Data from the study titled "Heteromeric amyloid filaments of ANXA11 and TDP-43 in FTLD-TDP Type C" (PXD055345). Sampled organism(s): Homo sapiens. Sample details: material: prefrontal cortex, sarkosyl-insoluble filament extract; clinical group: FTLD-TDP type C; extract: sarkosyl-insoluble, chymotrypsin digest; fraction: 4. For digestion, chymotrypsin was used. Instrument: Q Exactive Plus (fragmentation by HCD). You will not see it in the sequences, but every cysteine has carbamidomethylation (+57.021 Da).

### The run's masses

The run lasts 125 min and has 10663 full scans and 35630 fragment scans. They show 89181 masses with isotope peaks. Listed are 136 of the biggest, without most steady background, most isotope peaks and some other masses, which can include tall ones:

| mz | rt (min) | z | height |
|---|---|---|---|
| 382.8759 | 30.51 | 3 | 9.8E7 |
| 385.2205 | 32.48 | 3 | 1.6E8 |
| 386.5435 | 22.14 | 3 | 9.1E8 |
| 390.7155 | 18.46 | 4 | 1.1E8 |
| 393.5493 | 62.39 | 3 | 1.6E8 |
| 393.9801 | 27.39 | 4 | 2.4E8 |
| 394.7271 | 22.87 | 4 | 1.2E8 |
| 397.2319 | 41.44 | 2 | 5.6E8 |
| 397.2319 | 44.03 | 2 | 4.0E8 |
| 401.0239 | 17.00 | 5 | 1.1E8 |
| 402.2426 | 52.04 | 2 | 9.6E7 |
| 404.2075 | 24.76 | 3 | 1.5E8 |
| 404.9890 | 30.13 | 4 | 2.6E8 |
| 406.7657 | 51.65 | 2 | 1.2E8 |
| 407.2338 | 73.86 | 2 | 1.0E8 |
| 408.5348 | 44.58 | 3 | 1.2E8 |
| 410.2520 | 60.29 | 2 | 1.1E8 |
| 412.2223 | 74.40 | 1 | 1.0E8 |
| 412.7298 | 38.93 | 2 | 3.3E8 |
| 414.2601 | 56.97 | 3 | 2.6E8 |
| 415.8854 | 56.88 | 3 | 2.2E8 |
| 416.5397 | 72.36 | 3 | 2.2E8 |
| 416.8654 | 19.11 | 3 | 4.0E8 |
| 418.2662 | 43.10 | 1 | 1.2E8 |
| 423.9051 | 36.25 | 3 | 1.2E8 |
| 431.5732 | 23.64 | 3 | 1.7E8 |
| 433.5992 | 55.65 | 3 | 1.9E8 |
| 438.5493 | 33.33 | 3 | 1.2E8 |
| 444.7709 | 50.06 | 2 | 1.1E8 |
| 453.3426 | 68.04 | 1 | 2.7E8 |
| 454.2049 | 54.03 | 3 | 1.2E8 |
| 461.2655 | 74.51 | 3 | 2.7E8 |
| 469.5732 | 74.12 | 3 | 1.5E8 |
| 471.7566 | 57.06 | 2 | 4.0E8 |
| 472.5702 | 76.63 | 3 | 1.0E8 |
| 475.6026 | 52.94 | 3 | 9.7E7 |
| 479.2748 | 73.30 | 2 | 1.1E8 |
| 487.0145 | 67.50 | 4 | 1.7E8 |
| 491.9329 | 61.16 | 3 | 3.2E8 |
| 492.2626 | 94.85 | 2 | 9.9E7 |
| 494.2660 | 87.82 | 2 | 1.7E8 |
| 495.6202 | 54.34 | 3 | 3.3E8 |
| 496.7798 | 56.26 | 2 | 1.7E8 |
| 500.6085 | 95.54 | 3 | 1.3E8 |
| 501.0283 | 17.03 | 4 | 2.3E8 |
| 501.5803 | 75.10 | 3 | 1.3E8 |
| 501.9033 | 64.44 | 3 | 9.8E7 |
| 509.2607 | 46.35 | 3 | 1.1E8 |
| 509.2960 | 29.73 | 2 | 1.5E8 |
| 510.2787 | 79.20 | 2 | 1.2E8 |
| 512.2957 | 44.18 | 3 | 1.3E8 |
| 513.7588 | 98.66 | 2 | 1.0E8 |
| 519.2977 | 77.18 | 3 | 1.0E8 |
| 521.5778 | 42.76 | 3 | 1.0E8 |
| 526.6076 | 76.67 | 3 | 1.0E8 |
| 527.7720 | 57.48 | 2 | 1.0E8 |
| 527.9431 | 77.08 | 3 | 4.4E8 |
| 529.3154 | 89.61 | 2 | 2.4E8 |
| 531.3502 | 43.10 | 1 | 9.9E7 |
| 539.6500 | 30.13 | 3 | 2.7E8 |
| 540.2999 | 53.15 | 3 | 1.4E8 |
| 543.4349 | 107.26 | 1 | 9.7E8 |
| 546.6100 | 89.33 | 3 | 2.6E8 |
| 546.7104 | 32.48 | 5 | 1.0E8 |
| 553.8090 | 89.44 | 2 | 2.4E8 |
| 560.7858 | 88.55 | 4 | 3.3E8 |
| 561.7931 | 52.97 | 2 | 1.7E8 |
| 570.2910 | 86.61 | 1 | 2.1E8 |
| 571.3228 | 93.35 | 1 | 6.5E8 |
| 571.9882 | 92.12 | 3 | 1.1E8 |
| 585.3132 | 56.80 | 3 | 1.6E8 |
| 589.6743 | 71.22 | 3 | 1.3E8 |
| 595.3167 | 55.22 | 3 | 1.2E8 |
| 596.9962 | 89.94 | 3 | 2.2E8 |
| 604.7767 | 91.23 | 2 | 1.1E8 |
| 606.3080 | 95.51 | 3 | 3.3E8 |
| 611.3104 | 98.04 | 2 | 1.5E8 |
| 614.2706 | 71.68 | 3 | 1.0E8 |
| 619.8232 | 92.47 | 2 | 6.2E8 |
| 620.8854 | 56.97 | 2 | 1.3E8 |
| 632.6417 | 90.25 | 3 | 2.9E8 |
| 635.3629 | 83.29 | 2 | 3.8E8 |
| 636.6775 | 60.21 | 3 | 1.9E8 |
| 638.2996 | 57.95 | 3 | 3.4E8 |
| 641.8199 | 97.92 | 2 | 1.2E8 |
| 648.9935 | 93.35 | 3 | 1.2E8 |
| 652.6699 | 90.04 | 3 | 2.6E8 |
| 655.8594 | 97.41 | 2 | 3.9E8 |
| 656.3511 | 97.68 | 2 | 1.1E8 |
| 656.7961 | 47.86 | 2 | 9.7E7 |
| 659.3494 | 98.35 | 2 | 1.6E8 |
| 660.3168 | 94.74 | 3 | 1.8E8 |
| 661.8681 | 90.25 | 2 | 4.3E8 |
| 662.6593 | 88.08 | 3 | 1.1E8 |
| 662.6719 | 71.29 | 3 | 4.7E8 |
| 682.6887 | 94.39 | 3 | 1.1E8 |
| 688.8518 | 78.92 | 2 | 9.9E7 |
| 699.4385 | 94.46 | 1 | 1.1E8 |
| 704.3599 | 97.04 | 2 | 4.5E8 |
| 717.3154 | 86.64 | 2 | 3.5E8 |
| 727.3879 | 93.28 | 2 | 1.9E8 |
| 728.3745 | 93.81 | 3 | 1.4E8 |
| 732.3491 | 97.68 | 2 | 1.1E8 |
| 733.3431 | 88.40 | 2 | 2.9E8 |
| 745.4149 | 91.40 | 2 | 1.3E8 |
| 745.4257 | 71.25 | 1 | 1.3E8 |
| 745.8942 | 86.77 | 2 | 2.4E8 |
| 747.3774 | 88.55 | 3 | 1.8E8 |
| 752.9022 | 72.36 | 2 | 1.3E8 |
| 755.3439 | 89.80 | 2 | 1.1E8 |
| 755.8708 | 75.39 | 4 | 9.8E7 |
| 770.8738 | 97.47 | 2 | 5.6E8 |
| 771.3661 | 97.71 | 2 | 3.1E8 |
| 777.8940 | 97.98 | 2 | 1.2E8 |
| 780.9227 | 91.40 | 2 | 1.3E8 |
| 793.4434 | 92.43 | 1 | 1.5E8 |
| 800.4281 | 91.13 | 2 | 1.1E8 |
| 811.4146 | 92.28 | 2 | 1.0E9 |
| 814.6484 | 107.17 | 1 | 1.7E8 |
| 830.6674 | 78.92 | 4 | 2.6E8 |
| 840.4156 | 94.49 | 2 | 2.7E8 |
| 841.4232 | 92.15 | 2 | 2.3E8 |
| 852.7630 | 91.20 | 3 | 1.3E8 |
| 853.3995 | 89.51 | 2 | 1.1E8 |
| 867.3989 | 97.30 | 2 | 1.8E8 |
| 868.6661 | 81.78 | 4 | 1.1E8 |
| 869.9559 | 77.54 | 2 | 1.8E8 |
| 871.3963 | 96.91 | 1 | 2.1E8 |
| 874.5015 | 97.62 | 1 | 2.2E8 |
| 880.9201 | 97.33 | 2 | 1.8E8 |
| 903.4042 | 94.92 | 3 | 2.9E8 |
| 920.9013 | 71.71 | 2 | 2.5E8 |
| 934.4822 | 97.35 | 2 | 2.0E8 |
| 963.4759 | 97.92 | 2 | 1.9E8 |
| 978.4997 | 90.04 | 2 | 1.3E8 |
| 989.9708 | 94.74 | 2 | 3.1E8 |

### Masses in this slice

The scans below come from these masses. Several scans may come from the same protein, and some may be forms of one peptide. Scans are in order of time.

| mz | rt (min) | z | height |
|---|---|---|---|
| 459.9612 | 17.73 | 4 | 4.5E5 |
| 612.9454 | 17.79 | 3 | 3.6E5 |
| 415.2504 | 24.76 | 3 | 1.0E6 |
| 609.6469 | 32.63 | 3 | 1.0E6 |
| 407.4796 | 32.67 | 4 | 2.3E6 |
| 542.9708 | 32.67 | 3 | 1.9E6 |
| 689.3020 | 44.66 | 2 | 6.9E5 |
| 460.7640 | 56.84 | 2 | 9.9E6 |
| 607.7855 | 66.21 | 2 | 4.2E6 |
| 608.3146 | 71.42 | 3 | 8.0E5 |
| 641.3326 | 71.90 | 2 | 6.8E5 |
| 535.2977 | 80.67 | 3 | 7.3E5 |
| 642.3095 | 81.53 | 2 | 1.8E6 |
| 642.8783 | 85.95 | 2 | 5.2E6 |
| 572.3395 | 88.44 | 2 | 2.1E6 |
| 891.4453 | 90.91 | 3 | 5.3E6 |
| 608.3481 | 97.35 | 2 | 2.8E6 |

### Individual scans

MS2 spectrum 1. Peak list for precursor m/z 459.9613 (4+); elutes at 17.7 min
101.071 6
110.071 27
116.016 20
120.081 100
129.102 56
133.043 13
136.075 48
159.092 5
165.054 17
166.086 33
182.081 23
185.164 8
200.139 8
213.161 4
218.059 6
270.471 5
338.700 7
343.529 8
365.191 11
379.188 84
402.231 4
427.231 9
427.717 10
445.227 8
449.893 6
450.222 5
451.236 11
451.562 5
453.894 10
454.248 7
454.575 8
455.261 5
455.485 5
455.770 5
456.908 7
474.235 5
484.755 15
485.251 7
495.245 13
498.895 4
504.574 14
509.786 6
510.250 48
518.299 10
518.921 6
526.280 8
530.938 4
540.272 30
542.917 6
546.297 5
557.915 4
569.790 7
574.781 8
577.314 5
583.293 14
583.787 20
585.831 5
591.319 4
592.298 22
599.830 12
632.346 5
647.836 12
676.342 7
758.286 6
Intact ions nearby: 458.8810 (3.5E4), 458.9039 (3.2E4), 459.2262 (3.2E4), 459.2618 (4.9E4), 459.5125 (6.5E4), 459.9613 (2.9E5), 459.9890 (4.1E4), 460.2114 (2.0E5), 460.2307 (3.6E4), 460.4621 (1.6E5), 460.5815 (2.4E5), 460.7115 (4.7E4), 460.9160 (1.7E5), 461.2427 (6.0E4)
Ion assignments: 101.071 is immonium Q, 120.081 is immonium F, 133.043 is immonium C(cam), 166.086 is y_1, 379.188 is b_6^2+, 427.717 is b_7^2+, 451.236 is b_12^3+, 504.574 is b_13^3+, 540.272 is b_9^2+, 557.915 is b_14^3+, 574.781 is b_10-H2O^2+, 583.787 is b_10^2+, 647.836 is b_11^2+, 676.342 is b_12^2+, 758.286 is y_6
Best match: RDRSQNPPQSKGCCF
Estimated probability: 0.99
Competing matches: n/a
Protein: CUGBP Elav-like family member 1 (CELF1, Q92879) (or a close relative)

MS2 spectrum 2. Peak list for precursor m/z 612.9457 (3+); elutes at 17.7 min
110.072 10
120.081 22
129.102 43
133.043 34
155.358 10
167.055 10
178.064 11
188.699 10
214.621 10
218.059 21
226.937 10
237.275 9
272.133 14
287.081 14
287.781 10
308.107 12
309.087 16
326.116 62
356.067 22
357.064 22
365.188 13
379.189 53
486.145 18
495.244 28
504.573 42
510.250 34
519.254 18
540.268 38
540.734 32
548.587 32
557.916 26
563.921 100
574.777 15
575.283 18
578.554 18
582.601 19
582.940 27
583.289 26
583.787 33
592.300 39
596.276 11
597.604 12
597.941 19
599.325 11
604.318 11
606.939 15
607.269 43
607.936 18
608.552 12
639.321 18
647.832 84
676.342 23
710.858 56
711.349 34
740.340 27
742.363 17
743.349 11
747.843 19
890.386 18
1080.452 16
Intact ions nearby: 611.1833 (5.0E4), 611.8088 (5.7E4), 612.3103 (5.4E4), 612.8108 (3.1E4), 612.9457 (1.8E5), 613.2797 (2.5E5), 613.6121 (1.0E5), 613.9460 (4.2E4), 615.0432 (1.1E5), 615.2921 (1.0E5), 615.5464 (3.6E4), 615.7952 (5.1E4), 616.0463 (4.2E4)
The same neutral mass as scan 1, in a different charge state and at about the same time. The peaks in common include that scan's b_6^2+, b_9^2+, b_10^2+, b_11^2+ and b_12^2+.
Ion assignments: 120.081 is immonium F, 133.043 is immonium C(cam), 214.621 is b_3^2+, 272.133 is b_2, 308.107 is y_2-H2O, 326.116 is y_2, 379.189 is b_6^2+, 486.145 is y_3, 540.268 is b_9^2+, 540.734 is y_9^2+, 574.777 is b_10-H2O^2+, 575.283 is b_10-H2O^2+ 13C, 583.787 is b_10^2+, 606.939 is precursor-H2O^3+, 607.269 is precursor-NH3^3+, 639.321 is b_11-NH3^2+, 647.832 is b_11^2+, 676.342 is b_12^2+, 740.340 is b_6-NH3, 747.843 is b_13-NH3^2+, 1080.452 is y_9
Best match: RDRSQNPPQSKGCCF
Estimated probability: 0.99
Competing matches: n/a
Protein: CUGBP Elav-like family member 1 (CELF1, Q92879) (or a close relative)

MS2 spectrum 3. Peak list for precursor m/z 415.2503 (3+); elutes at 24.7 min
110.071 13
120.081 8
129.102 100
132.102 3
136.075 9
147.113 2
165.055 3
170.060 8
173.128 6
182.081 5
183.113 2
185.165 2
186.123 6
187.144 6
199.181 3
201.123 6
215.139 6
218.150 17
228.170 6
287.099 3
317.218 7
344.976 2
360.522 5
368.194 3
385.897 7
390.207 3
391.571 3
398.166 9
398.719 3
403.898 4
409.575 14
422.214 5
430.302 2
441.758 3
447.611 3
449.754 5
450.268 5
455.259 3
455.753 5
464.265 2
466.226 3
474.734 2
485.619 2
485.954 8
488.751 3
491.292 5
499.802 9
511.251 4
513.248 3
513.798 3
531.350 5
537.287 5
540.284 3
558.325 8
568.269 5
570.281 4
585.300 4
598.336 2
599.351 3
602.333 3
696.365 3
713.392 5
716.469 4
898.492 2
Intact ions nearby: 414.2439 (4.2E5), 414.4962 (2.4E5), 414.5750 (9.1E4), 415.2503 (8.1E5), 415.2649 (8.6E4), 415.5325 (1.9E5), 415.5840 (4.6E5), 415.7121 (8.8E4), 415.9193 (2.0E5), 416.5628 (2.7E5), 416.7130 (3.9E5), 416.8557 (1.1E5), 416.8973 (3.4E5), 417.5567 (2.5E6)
Ion assignments: 186.123 is b_2, 201.123 is y_2-NH3, 218.150 is y_2, 287.099 is GDN internal, 317.218 is y_3, 398.166 is b_4-NH3, 398.719 is b_8-H2O^2+, 409.575 is precursor-NH3^3+, 430.302 is y_4, 455.259 is b_9-H2O^2+, 455.753 is b_9-NH3^2+, 464.265 is b_9^2+, 511.251 is b_5-NH3, 513.798 is b_10^2+, 531.350 is y_5, 558.325 is y_11^2+, 568.269 is b_6-NH3, 585.300 is b_6, 696.365 is b_7-NH3, 713.392 is b_7, 716.469 is y_7
Best match: KGDNLGKTIVKA
Estimated probability: 0.99
Competing matches: n/a
Protein: Prostaglandin reductase 1 (PTGR1, Q14914)

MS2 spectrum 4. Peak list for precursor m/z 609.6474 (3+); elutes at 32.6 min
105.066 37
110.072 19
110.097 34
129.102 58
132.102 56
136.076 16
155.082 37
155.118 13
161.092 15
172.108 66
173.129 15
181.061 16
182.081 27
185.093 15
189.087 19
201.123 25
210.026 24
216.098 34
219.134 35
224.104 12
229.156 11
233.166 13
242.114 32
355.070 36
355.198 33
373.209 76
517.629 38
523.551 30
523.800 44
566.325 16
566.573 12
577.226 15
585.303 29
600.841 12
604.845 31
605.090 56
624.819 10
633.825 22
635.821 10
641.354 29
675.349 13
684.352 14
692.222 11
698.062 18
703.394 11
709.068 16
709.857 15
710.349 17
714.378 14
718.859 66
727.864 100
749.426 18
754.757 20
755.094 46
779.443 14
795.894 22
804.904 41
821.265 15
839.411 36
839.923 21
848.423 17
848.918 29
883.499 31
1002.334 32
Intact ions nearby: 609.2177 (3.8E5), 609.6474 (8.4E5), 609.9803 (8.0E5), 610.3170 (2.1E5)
Ion assignments: 132.102 is y_1, 161.092 is a_2, 189.087 is b_2, 201.123 is y_2-H2O, 219.134 is y_2, 224.104 is SPG-H2O internal, 242.114 is SPG internal, 355.198 is y_4-H2O, 373.209 is y_4, 585.303 is b_12^2+, 624.819 is b_13-H2O^2+, 633.825 is b_13^2+, 675.349 is b_14-H2O^2+, 684.352 is b_14^2+, 718.859 is b_15-H2O^2+, 727.864 is b_15^2+, 795.894 is b_17-H2O^2+, 804.904 is b_17^2+, 839.411 is b_18-H2O^2+, 848.423 is b_18^2+, 848.918 is b_18^2+ 13C
Best match: STPRSGKSPSPSPTSPGSL
Estimated probability: 0.90
Competing matches: n/a
Protein: Serine/threonine-protein kinase DCLK1 (DCLK1, O15075)

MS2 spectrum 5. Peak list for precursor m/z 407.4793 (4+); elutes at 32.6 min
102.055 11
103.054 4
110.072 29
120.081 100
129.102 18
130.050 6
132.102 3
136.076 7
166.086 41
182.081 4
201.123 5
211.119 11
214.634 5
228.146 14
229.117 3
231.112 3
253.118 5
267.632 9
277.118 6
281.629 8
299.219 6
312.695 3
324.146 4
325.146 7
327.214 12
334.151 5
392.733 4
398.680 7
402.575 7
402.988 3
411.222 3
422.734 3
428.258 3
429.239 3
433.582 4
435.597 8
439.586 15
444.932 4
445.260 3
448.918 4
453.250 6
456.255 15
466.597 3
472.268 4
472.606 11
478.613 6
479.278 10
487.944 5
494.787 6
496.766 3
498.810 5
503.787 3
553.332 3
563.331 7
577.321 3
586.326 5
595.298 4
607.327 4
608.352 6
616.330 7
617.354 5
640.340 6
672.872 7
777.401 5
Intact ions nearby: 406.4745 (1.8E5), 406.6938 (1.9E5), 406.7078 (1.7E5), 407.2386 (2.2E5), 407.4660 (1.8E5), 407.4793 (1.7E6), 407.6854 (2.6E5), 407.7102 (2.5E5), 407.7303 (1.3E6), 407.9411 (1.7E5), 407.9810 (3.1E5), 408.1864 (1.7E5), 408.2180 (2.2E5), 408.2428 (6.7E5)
Ion assignments: 102.055 is immonium E, 110.072 is immonium H, 120.081 is immonium F, 166.086 is y_1, 201.123 is VE-CO internal, 211.119 is b_2-NH3, 228.146 is b_2, 229.117 is VE internal, 277.118 is y_2-H2O, 299.219 is a_3, 327.214 is b_3, 428.258 is a_4, 444.932 is b_12^3+, 453.250 is b_8^2+, 456.255 is b_4, 487.944 is b_13^3+, 496.766 is b_9^2+, 577.321 is y_10-H2O^2+, 586.326 is y_10^2+, 608.352 is b_11-H2O^2+, 617.354 is b_11^2+, 640.340 is b_6, 777.401 is b_7
Best match: ARVEPSHKSKIVEF
Estimated probability: 0.99
Competing matches: n/a
Protein: Sarcoplasmic/endoplasmic reticulum calcium ATPase 2 (ATP2A2, P16615)

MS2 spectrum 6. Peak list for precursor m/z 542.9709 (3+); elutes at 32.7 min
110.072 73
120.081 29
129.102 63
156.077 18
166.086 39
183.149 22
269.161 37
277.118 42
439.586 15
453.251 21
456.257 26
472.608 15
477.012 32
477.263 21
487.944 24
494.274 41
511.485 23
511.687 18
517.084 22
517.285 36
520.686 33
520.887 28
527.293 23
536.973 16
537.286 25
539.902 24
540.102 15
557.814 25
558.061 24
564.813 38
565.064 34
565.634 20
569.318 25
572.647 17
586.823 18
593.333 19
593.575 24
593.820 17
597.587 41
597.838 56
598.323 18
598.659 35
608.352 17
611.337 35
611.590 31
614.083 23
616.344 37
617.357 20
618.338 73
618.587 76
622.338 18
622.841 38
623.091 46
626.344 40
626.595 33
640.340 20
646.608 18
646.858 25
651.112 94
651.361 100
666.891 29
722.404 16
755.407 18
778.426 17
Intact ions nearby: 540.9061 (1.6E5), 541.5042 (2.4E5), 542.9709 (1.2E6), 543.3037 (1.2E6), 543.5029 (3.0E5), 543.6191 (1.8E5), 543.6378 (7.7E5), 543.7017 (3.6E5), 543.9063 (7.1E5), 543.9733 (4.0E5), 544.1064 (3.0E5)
Same neutral mass as scan 5, at another charge and at about the same time. The peaks in common include that scan's b_4, b_6, b_8^2+, b_11^2+ and y_1.
Ion assignments: 110.072 is immonium H, 120.081 is immonium F, 166.086 is y_1, 277.118 is y_2-H2O, 453.251 is b_8^2+, 456.257 is b_4, 608.352 is b_11-H2O^2+, 617.357 is b_11^2+, 640.340 is b_6, 666.891 is b_12^2+, 722.404 is y_6, 778.426 is y_13^2+
Best match: ARVEPSHKSKIVEF
Estimated probability: 0.99
Competing matches: n/a
Protein: Sarcoplasmic/endoplasmic reticulum calcium ATPase 2 (ATP2A2, P16615)

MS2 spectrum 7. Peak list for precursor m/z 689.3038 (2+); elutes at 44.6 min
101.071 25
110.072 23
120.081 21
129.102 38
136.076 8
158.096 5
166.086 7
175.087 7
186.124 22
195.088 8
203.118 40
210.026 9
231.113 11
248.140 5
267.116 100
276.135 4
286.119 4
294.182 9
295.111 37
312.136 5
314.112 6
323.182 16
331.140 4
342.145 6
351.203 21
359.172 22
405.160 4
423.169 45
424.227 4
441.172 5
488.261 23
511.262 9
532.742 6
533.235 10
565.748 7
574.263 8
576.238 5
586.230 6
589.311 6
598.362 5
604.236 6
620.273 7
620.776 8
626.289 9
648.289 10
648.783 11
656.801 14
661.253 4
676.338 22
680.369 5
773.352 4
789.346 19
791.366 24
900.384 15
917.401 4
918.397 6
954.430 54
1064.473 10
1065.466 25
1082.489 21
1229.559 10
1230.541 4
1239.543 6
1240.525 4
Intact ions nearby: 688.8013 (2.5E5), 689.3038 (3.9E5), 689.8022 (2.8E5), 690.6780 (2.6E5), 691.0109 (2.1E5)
Ion assignments: none made
Best match: unidentified
Some peaks fit a peptide that may have been co-isolated: M[Oxidation]FQYDSTHGKF, charge 2, m/z 688.80; its peaks: 166.086 is y_1, 294.182 is y_2, 295.111 is b_2, 351.203 is y_3, 423.169 is b_3, 488.261 is y_4, 586.230 is b_4, 589.311 is y_5, 676.338 is y_6, 791.366 is y_7, 954.430 is y_8, 1082.489 is y_9, 1229.559 is y_10

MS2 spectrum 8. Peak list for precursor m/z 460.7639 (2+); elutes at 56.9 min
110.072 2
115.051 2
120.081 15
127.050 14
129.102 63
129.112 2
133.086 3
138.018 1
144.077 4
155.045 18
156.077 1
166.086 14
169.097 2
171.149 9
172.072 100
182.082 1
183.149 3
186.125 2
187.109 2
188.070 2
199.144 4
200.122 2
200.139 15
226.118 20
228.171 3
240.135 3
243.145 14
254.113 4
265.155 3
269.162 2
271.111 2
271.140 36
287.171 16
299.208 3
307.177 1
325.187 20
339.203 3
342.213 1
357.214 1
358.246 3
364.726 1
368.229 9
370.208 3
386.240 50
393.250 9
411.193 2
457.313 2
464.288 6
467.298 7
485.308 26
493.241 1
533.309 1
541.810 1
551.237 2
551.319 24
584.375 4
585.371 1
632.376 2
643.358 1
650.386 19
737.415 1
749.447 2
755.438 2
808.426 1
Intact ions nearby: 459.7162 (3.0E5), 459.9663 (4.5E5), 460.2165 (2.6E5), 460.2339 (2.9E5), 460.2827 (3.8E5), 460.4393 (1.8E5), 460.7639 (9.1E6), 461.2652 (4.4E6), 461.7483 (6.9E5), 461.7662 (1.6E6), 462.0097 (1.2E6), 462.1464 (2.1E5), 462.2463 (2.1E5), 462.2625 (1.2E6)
Ion assignments: 120.081 is immonium F, 144.077 is a_2, 155.045 is b_2-NH3, 166.086 is y_1, 169.097 is VS-H2O internal, 171.149 is VV-CO internal, 172.072 is b_2, 187.109 is VS internal, 199.144 is VV internal, 200.139 is AK internal, 228.171 is KV internal, 243.145 is a_3, 254.113 is b_3-NH3, 265.155 is y_2, 269.162 is SAK-H2O internal, 271.140 is b_3, 287.171 is SAK internal, 299.208 is AKV internal, 342.213 is a_4, 357.214 is VVSA internal, 370.208 is b_4, 386.240 is VSAK internal, 393.250 is y_3, 464.288 is y_4, 533.309 is y_5-H2O, 551.319 is y_5, 632.376 is y_6-H2O, 650.386 is y_6, 755.438 is b_8
Best match: GNVVSAKVF
Estimated probability: 0.99
Competing matches: n/a
Protein: CUGBP Elav-like family member 1 (CELF1, Q92879)

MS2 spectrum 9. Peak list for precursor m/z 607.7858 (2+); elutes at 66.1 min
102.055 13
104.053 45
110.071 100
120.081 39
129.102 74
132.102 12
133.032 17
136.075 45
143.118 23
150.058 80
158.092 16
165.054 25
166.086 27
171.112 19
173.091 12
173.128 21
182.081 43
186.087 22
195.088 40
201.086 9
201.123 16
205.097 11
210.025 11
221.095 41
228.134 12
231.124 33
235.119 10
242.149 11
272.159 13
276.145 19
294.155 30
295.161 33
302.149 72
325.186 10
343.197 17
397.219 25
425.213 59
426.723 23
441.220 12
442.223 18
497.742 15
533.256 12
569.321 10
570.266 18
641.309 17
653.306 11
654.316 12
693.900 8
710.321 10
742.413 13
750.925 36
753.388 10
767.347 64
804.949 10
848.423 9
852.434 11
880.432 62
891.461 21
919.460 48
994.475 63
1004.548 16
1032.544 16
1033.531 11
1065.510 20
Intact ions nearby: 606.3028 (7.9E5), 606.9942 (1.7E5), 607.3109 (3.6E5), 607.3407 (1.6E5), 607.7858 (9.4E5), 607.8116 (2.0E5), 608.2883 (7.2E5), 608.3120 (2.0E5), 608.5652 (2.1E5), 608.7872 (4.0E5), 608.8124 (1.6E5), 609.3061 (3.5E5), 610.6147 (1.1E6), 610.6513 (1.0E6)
Ion assignments: 104.053 is immonium M, 110.071 is immonium H, 150.058 is y_1, 221.095 is y_2, 228.134 is GGL internal, 397.219 is a_4, 425.213 is b_4, 497.742 is b_10^2+, 533.256 is b_11^2+, 570.266 is PMGGLN internal, 653.306 is b_6, 710.321 is b_7, 767.347 is b_8, 852.434 is a_9, 880.432 is b_9, 994.475 is b_10, 1065.510 is b_11
Best match: SSLHPMGGLNAM
Estimated probability: 0.99
Competing matches: n/a
Protein: CUGBP Elav-like family member 1 (CELF1, Q92879)

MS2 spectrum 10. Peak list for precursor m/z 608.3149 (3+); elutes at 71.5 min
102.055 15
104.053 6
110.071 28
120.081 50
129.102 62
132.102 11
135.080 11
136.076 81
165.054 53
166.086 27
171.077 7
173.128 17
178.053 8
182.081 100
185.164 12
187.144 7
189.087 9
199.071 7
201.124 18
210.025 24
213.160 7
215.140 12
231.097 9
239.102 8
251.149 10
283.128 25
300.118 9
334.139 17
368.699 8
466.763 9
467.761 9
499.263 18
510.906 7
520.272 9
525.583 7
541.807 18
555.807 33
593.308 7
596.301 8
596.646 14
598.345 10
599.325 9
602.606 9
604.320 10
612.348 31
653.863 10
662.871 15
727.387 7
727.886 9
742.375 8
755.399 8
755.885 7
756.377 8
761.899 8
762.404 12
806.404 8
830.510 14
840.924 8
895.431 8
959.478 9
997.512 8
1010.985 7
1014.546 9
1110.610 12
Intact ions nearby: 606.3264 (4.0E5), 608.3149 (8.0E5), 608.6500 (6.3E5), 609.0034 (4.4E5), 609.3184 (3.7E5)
Ion assignments: 102.055 is immonium E, 136.076 is immonium Y, 182.081 is y_1, 201.124 is a_2, 283.128 is y_2, 499.263 is b_8^2+, 555.807 is b_9^2+, 612.348 is b_10^2+, 662.871 is b_11^2+, 727.387 is b_12^2+, 727.886 is b_12^2+ 13C, 761.899 is b_13-H2O^2+, 762.404 is b_13-NH3^2+, 997.512 is b_8, 1110.610 is b_9
Best match: IDKCRPNLLITESTY
Estimated probability: 0.99
Competing matches: n/a
Protein: Integrator complex subunit 11 (INTS11, Q5TA45)

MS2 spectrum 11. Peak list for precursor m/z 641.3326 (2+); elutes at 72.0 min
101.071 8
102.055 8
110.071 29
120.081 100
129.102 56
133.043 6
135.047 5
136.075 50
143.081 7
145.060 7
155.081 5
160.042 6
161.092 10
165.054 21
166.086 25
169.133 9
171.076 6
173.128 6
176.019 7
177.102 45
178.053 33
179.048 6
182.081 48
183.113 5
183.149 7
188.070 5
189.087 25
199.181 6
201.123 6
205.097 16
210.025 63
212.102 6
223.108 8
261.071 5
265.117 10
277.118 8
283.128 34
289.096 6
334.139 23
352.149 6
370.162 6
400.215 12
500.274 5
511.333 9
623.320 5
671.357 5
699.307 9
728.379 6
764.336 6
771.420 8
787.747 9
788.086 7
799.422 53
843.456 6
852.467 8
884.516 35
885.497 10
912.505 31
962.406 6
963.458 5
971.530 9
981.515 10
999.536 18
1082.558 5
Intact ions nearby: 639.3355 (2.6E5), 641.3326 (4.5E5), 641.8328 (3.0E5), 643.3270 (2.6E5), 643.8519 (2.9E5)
Ion assignments: 133.043 is immonium C(cam), 136.075 is immonium Y, 182.081 is y_1, 265.117 is y_2-H2O, 283.128 is y_2, 289.096 is CGA internal, 352.149 is y_3-H2O, 370.162 is y_3, 400.215 is b_8^2+, 500.274 is b_10^2+, 511.333 is b_5, 671.357 is b_6, 728.379 is b_7, 799.422 is b_8, 884.516 is a_9, 912.505 is b_9, 999.536 is b_10
Best match: GRIAICGAISTY
Estimated probability: 0.99
Competing matches: n/a
Protein: Prostaglandin reductase 1 (PTGR1, Q14914)

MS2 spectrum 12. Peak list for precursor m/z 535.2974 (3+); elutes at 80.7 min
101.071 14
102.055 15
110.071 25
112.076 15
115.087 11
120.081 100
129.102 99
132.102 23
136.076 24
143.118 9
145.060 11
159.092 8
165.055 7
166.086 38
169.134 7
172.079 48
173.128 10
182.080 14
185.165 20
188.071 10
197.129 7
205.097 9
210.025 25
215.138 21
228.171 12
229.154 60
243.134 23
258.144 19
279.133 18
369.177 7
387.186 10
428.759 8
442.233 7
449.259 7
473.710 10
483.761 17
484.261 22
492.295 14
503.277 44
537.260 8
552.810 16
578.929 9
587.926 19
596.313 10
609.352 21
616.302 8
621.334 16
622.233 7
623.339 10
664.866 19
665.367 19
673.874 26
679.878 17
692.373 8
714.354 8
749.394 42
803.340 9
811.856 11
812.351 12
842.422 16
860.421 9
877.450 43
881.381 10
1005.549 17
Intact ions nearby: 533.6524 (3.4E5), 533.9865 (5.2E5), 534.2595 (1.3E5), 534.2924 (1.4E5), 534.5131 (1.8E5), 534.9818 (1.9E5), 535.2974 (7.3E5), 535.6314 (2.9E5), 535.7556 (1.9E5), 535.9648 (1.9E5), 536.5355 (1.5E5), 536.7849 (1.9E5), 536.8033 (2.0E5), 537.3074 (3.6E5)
Ion assignments: 101.071 is immonium Q, 102.055 is immonium E, 120.081 is immonium F, 145.060 is b_2, 166.086 is y_1, 215.138 is LE-CO internal, 228.171 is VK internal, 243.134 is LE internal, 258.144 is b_3, 369.177 is b_4-H2O, 387.186 is b_4, 483.761 is b_10-NH3^2+, 492.295 is y_4, 503.277 is y_9^2+, 552.810 is y_10^2+, 609.352 is y_11^2+, 621.334 is y_5, 664.866 is y_12-H2O^2+, 665.367 is y_12-NH3^2+, 673.874 is y_12^2+, 692.373 is y_6, 749.394 is y_7, 860.421 is y_8-NH3, 877.450 is y_8, 1005.549 is y_9
Best match: SGLELVKQGAEARVF
Estimated probability: 0.99
Competing matches: n/a
Protein: EKC/KEOPS complex subunit TP53RK (TP53RK, Q96S44)

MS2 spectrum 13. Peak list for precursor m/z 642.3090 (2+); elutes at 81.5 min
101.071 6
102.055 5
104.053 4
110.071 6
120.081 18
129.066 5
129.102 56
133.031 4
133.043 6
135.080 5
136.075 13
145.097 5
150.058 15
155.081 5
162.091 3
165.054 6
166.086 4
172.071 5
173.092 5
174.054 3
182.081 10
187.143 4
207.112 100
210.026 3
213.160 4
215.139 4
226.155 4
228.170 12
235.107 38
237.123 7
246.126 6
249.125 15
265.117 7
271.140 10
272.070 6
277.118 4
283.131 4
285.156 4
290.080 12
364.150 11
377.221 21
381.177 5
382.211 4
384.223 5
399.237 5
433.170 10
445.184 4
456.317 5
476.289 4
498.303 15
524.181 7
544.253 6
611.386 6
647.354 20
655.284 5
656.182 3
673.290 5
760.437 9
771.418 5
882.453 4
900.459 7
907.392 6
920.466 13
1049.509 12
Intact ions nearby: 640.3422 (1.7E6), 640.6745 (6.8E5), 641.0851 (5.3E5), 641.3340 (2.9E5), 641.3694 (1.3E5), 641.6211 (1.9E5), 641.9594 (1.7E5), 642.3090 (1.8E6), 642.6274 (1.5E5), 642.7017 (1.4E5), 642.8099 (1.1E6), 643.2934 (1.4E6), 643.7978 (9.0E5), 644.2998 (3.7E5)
Ion assignments: none made
Best match: no peptide assigned

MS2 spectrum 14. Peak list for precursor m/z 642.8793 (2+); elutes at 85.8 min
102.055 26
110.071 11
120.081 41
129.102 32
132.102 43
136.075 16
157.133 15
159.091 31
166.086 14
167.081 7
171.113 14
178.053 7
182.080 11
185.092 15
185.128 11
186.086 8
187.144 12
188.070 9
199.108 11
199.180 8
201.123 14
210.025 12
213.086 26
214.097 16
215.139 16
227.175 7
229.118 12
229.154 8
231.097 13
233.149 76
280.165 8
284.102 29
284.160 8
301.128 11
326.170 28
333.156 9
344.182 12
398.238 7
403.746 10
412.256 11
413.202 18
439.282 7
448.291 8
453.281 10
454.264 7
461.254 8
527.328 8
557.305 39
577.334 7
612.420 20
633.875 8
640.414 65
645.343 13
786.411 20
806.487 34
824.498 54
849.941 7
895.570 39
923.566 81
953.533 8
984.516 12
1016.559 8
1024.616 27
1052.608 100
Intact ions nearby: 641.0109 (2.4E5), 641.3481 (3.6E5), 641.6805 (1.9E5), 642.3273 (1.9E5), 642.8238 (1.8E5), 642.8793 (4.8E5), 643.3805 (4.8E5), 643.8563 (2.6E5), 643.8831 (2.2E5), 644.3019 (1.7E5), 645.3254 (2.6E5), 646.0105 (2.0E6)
Ion assignments: 102.055 is immonium E, 132.102 is y_1, 157.133 is a_2, 167.081 is PS-H2O internal, 185.092 is PS internal, 185.128 is b_2, 201.123 is SL internal, 213.086 is ET-H2O internal, 215.139 is y_2-H2O, 229.118 is VE internal, 231.097 is ET internal, 233.149 is y_2, 284.160 is PSV internal, 344.182 is y_3-H2O, 403.746 is b_8-H2O^2+, 413.202 is PSVE internal, 453.281 is b_9-H2O^2+, 527.328 is b_5, 577.334 is b_11^2+, 612.420 is a_6, 633.875 is precursor-H2O^2+, 640.414 is b_6, 645.343 is y_6, 806.487 is b_8-H2O, 824.498 is b_8, 895.570 is a_9, 923.566 is b_9, 1024.616 is a_10, 1052.608 is b_10
Best match: AIVRSLPSVETL
Estimated probability: 0.99
Competing matches: n/a
Protein: Sarcoplasmic/endoplasmic reticulum calcium ATPase 2 (ATP2A2, P16615) (or a close relative)

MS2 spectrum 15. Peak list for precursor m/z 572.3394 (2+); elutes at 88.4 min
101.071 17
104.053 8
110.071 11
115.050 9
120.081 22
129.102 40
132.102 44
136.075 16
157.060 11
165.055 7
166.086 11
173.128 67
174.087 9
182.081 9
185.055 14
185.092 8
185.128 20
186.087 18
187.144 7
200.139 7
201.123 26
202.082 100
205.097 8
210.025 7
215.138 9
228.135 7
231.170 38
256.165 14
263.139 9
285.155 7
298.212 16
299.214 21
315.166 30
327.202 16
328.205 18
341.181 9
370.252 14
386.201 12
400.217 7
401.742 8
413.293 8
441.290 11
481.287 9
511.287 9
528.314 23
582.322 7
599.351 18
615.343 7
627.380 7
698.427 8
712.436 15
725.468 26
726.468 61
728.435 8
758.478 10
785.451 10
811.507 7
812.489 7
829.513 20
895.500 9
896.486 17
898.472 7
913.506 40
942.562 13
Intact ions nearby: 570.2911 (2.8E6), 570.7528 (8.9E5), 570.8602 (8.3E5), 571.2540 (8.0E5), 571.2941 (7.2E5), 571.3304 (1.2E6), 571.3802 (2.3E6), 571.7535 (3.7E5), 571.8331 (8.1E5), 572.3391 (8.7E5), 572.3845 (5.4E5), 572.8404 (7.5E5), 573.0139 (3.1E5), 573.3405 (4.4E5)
Ion assignments: 101.071 is immonium Q, 132.102 is y_1, 174.087 is a_2, 185.055 is b_2-NH3, 202.082 is b_2, 231.170 is y_2, 285.155 is GQV internal, 315.166 is b_3, 386.201 is b_4, 400.217 is TIGQ internal, 615.343 is b_6, 728.435 is b_7, 758.478 is y_7, 785.451 is b_8, 811.507 is y_8-H2O, 812.489 is y_8-NH3, 829.513 is y_8, 895.500 is b_9-H2O, 896.486 is b_9-NH3, 913.506 is b_9
Best match: SNLAKTIGQVL
Estimated probability: 0.99
Competing matches: n/a
Protein: EKC/KEOPS complex subunit TP53RK (TP53RK, Q96S44)

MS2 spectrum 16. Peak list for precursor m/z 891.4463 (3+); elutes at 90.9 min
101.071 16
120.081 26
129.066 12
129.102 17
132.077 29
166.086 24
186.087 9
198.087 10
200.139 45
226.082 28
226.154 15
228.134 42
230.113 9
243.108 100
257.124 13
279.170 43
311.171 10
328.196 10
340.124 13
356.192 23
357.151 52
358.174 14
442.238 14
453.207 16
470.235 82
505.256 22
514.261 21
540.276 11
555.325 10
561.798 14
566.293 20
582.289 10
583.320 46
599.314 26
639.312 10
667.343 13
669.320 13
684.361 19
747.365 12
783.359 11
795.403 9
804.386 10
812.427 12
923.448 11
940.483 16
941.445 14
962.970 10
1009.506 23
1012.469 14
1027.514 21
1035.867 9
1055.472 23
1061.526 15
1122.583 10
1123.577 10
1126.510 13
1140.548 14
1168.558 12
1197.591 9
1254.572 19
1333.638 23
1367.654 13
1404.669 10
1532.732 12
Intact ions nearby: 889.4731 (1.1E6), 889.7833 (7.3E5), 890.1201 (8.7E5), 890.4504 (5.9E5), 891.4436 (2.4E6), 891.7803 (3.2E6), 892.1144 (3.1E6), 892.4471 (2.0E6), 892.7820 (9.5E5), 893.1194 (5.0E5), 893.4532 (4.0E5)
Ion assignments: 101.071 is immonium Q, 120.081 is immonium F, 129.066 is GA internal, 166.086 is y_1, 186.087 is AN internal, 200.139 is NL-CO internal, 226.082 is b_2-NH3, 228.134 is NL internal, 230.113 is TQ internal, 243.108 is b_2, 257.124 is QQ internal, 279.170 is y_2, 340.124 is b_3-NH3, 356.192 is QNL internal, 357.151 is b_3, 358.174 is TQQ internal, 442.238 is a_4, 453.207 is b_4-NH3, 470.235 is b_4, 555.325 is a_5, 566.293 is b_5-NH3, 582.289 is PEGANL internal, 583.320 is b_5, 667.343 is b_6-NH3, 684.361 is b_6, 747.365 is y_7, 795.403 is b_7-NH3, 804.386 is y_8, 812.427 is b_7, 923.448 is b_8-NH3, 940.483 is b_8, 1009.506 is b_9-H2O, 1027.514 is b_9, 1061.526 is y_10, 1122.583 is b_10-H2O, 1123.577 is b_10-NH3, 1197.591 is b_24^2+, 1333.638 is y_13, 1404.669 is y_14, 1532.732 is y_16
Best match: NQNLLTQQSIGAAGSQKEGPEGANLF
Estimated probability: 0.99
Competing matches: n/a
Protein: CUGBP Elav-like family member 1 (CELF1, Q92879)

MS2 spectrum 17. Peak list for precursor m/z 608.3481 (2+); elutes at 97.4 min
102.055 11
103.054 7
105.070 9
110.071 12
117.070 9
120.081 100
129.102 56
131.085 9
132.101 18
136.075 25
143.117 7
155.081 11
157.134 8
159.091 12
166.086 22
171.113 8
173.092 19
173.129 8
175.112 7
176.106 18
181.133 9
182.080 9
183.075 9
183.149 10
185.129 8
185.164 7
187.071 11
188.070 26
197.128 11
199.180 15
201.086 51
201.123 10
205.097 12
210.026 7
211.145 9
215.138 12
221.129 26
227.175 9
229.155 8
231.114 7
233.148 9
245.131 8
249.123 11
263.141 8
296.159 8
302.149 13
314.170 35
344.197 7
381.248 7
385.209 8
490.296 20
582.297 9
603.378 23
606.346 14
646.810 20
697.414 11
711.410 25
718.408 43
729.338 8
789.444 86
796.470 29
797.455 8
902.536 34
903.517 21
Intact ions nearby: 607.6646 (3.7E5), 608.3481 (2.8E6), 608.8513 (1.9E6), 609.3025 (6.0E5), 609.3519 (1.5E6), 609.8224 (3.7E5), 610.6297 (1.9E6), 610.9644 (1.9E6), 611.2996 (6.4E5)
Ion assignments: 102.055 is a_1, 132.101 is y_1, 173.092 is a_2, 183.075 is b_2-H2O, 201.086 is b_2, 215.138 is y_2-H2O, 233.148 is y_2, 296.159 is b_3-H2O, 314.170 is b_3, 490.296 is y_4, 603.378 is y_5, 718.408 is y_6, 789.444 is y_7, 902.536 is y_8
Best match: EALLADLTRTL
Estimated probability: 0.99
Competing matches: n/a
Protein: Serine/threonine-protein kinase DCLK1 (DCLK1, O15075)

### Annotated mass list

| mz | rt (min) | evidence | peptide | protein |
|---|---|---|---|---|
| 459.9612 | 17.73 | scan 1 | RDRSQNPPQSKGCCF | CELF1 (or a close relative) |
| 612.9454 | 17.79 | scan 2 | RDRSQNPPQSKGCCF | CELF1 (or a close relative) |
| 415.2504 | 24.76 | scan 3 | KGDNLGKTIVKA | PTGR1 |
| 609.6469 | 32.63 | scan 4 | STPRSGKSPSPSPTSPGSL | DCLK1 |
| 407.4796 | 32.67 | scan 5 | ARVEPSHKSKIVEF | ATP2A2 |
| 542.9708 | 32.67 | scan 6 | ARVEPSHKSKIVEF | ATP2A2 |
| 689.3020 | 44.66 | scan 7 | not assigned | - |
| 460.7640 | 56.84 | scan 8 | GNVVSAKVF | CELF1 |
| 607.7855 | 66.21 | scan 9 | SSLHPMGGLNAM | CELF1 |
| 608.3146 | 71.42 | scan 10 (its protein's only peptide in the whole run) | IDKCRPNLLITESTY | INTS11 (rests on one peptide) |
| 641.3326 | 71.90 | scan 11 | GRIAICGAISTY | PTGR1 |
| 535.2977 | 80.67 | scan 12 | SGLELVKQGAEARVF | TP53RK |
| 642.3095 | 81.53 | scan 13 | not assigned | - |
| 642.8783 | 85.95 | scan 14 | AIVRSLPSVETL | ATP2A2 (or a close relative) |
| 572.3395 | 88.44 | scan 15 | SNLAKTIGQVL | TP53RK |
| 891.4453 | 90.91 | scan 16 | NQNLLTQQSIGAAGSQKEGPEGANLF | CELF1 |
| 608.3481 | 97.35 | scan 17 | EALLADLTRTL | DCLK1 |

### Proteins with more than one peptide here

- Scans 1, 2, 8, 9 and 16: 4 peptides of CUGBP Elav-like family member 1 (CELF1, Q92879). These scans cover residues 49-63, 248-259, 379-404 and 425-433 of its 486 residues. 1 of the peptides could also come from a close relative.
- Scans 3 and 11: 2 peptides of Prostaglandin reductase 1 (PTGR1, Q14914). These scans cover residues 234-245 and 318-329 of its 329 residues.
- Scans 4 and 17: 2 peptides of Serine/threonine-protein kinase DCLK1 (DCLK1, O15075). These scans cover residues 85-95 and 323-341 of its 740 residues.
- Scans 5, 6 and 14: 2 peptides of Sarcoplasmic/endoplasmic reticulum calcium ATPase 2 (ATP2A2, P16615). These scans cover residues 331-342 and 676-689 of its 1042 residues. 1 of the peptides could also come from a close relative.
- Scans 12 and 15: 2 peptides of EKC/KEOPS complex subunit TP53RK (TP53RK, Q96S44). These scans cover residues 34-48 and 140-150 of its 253 residues.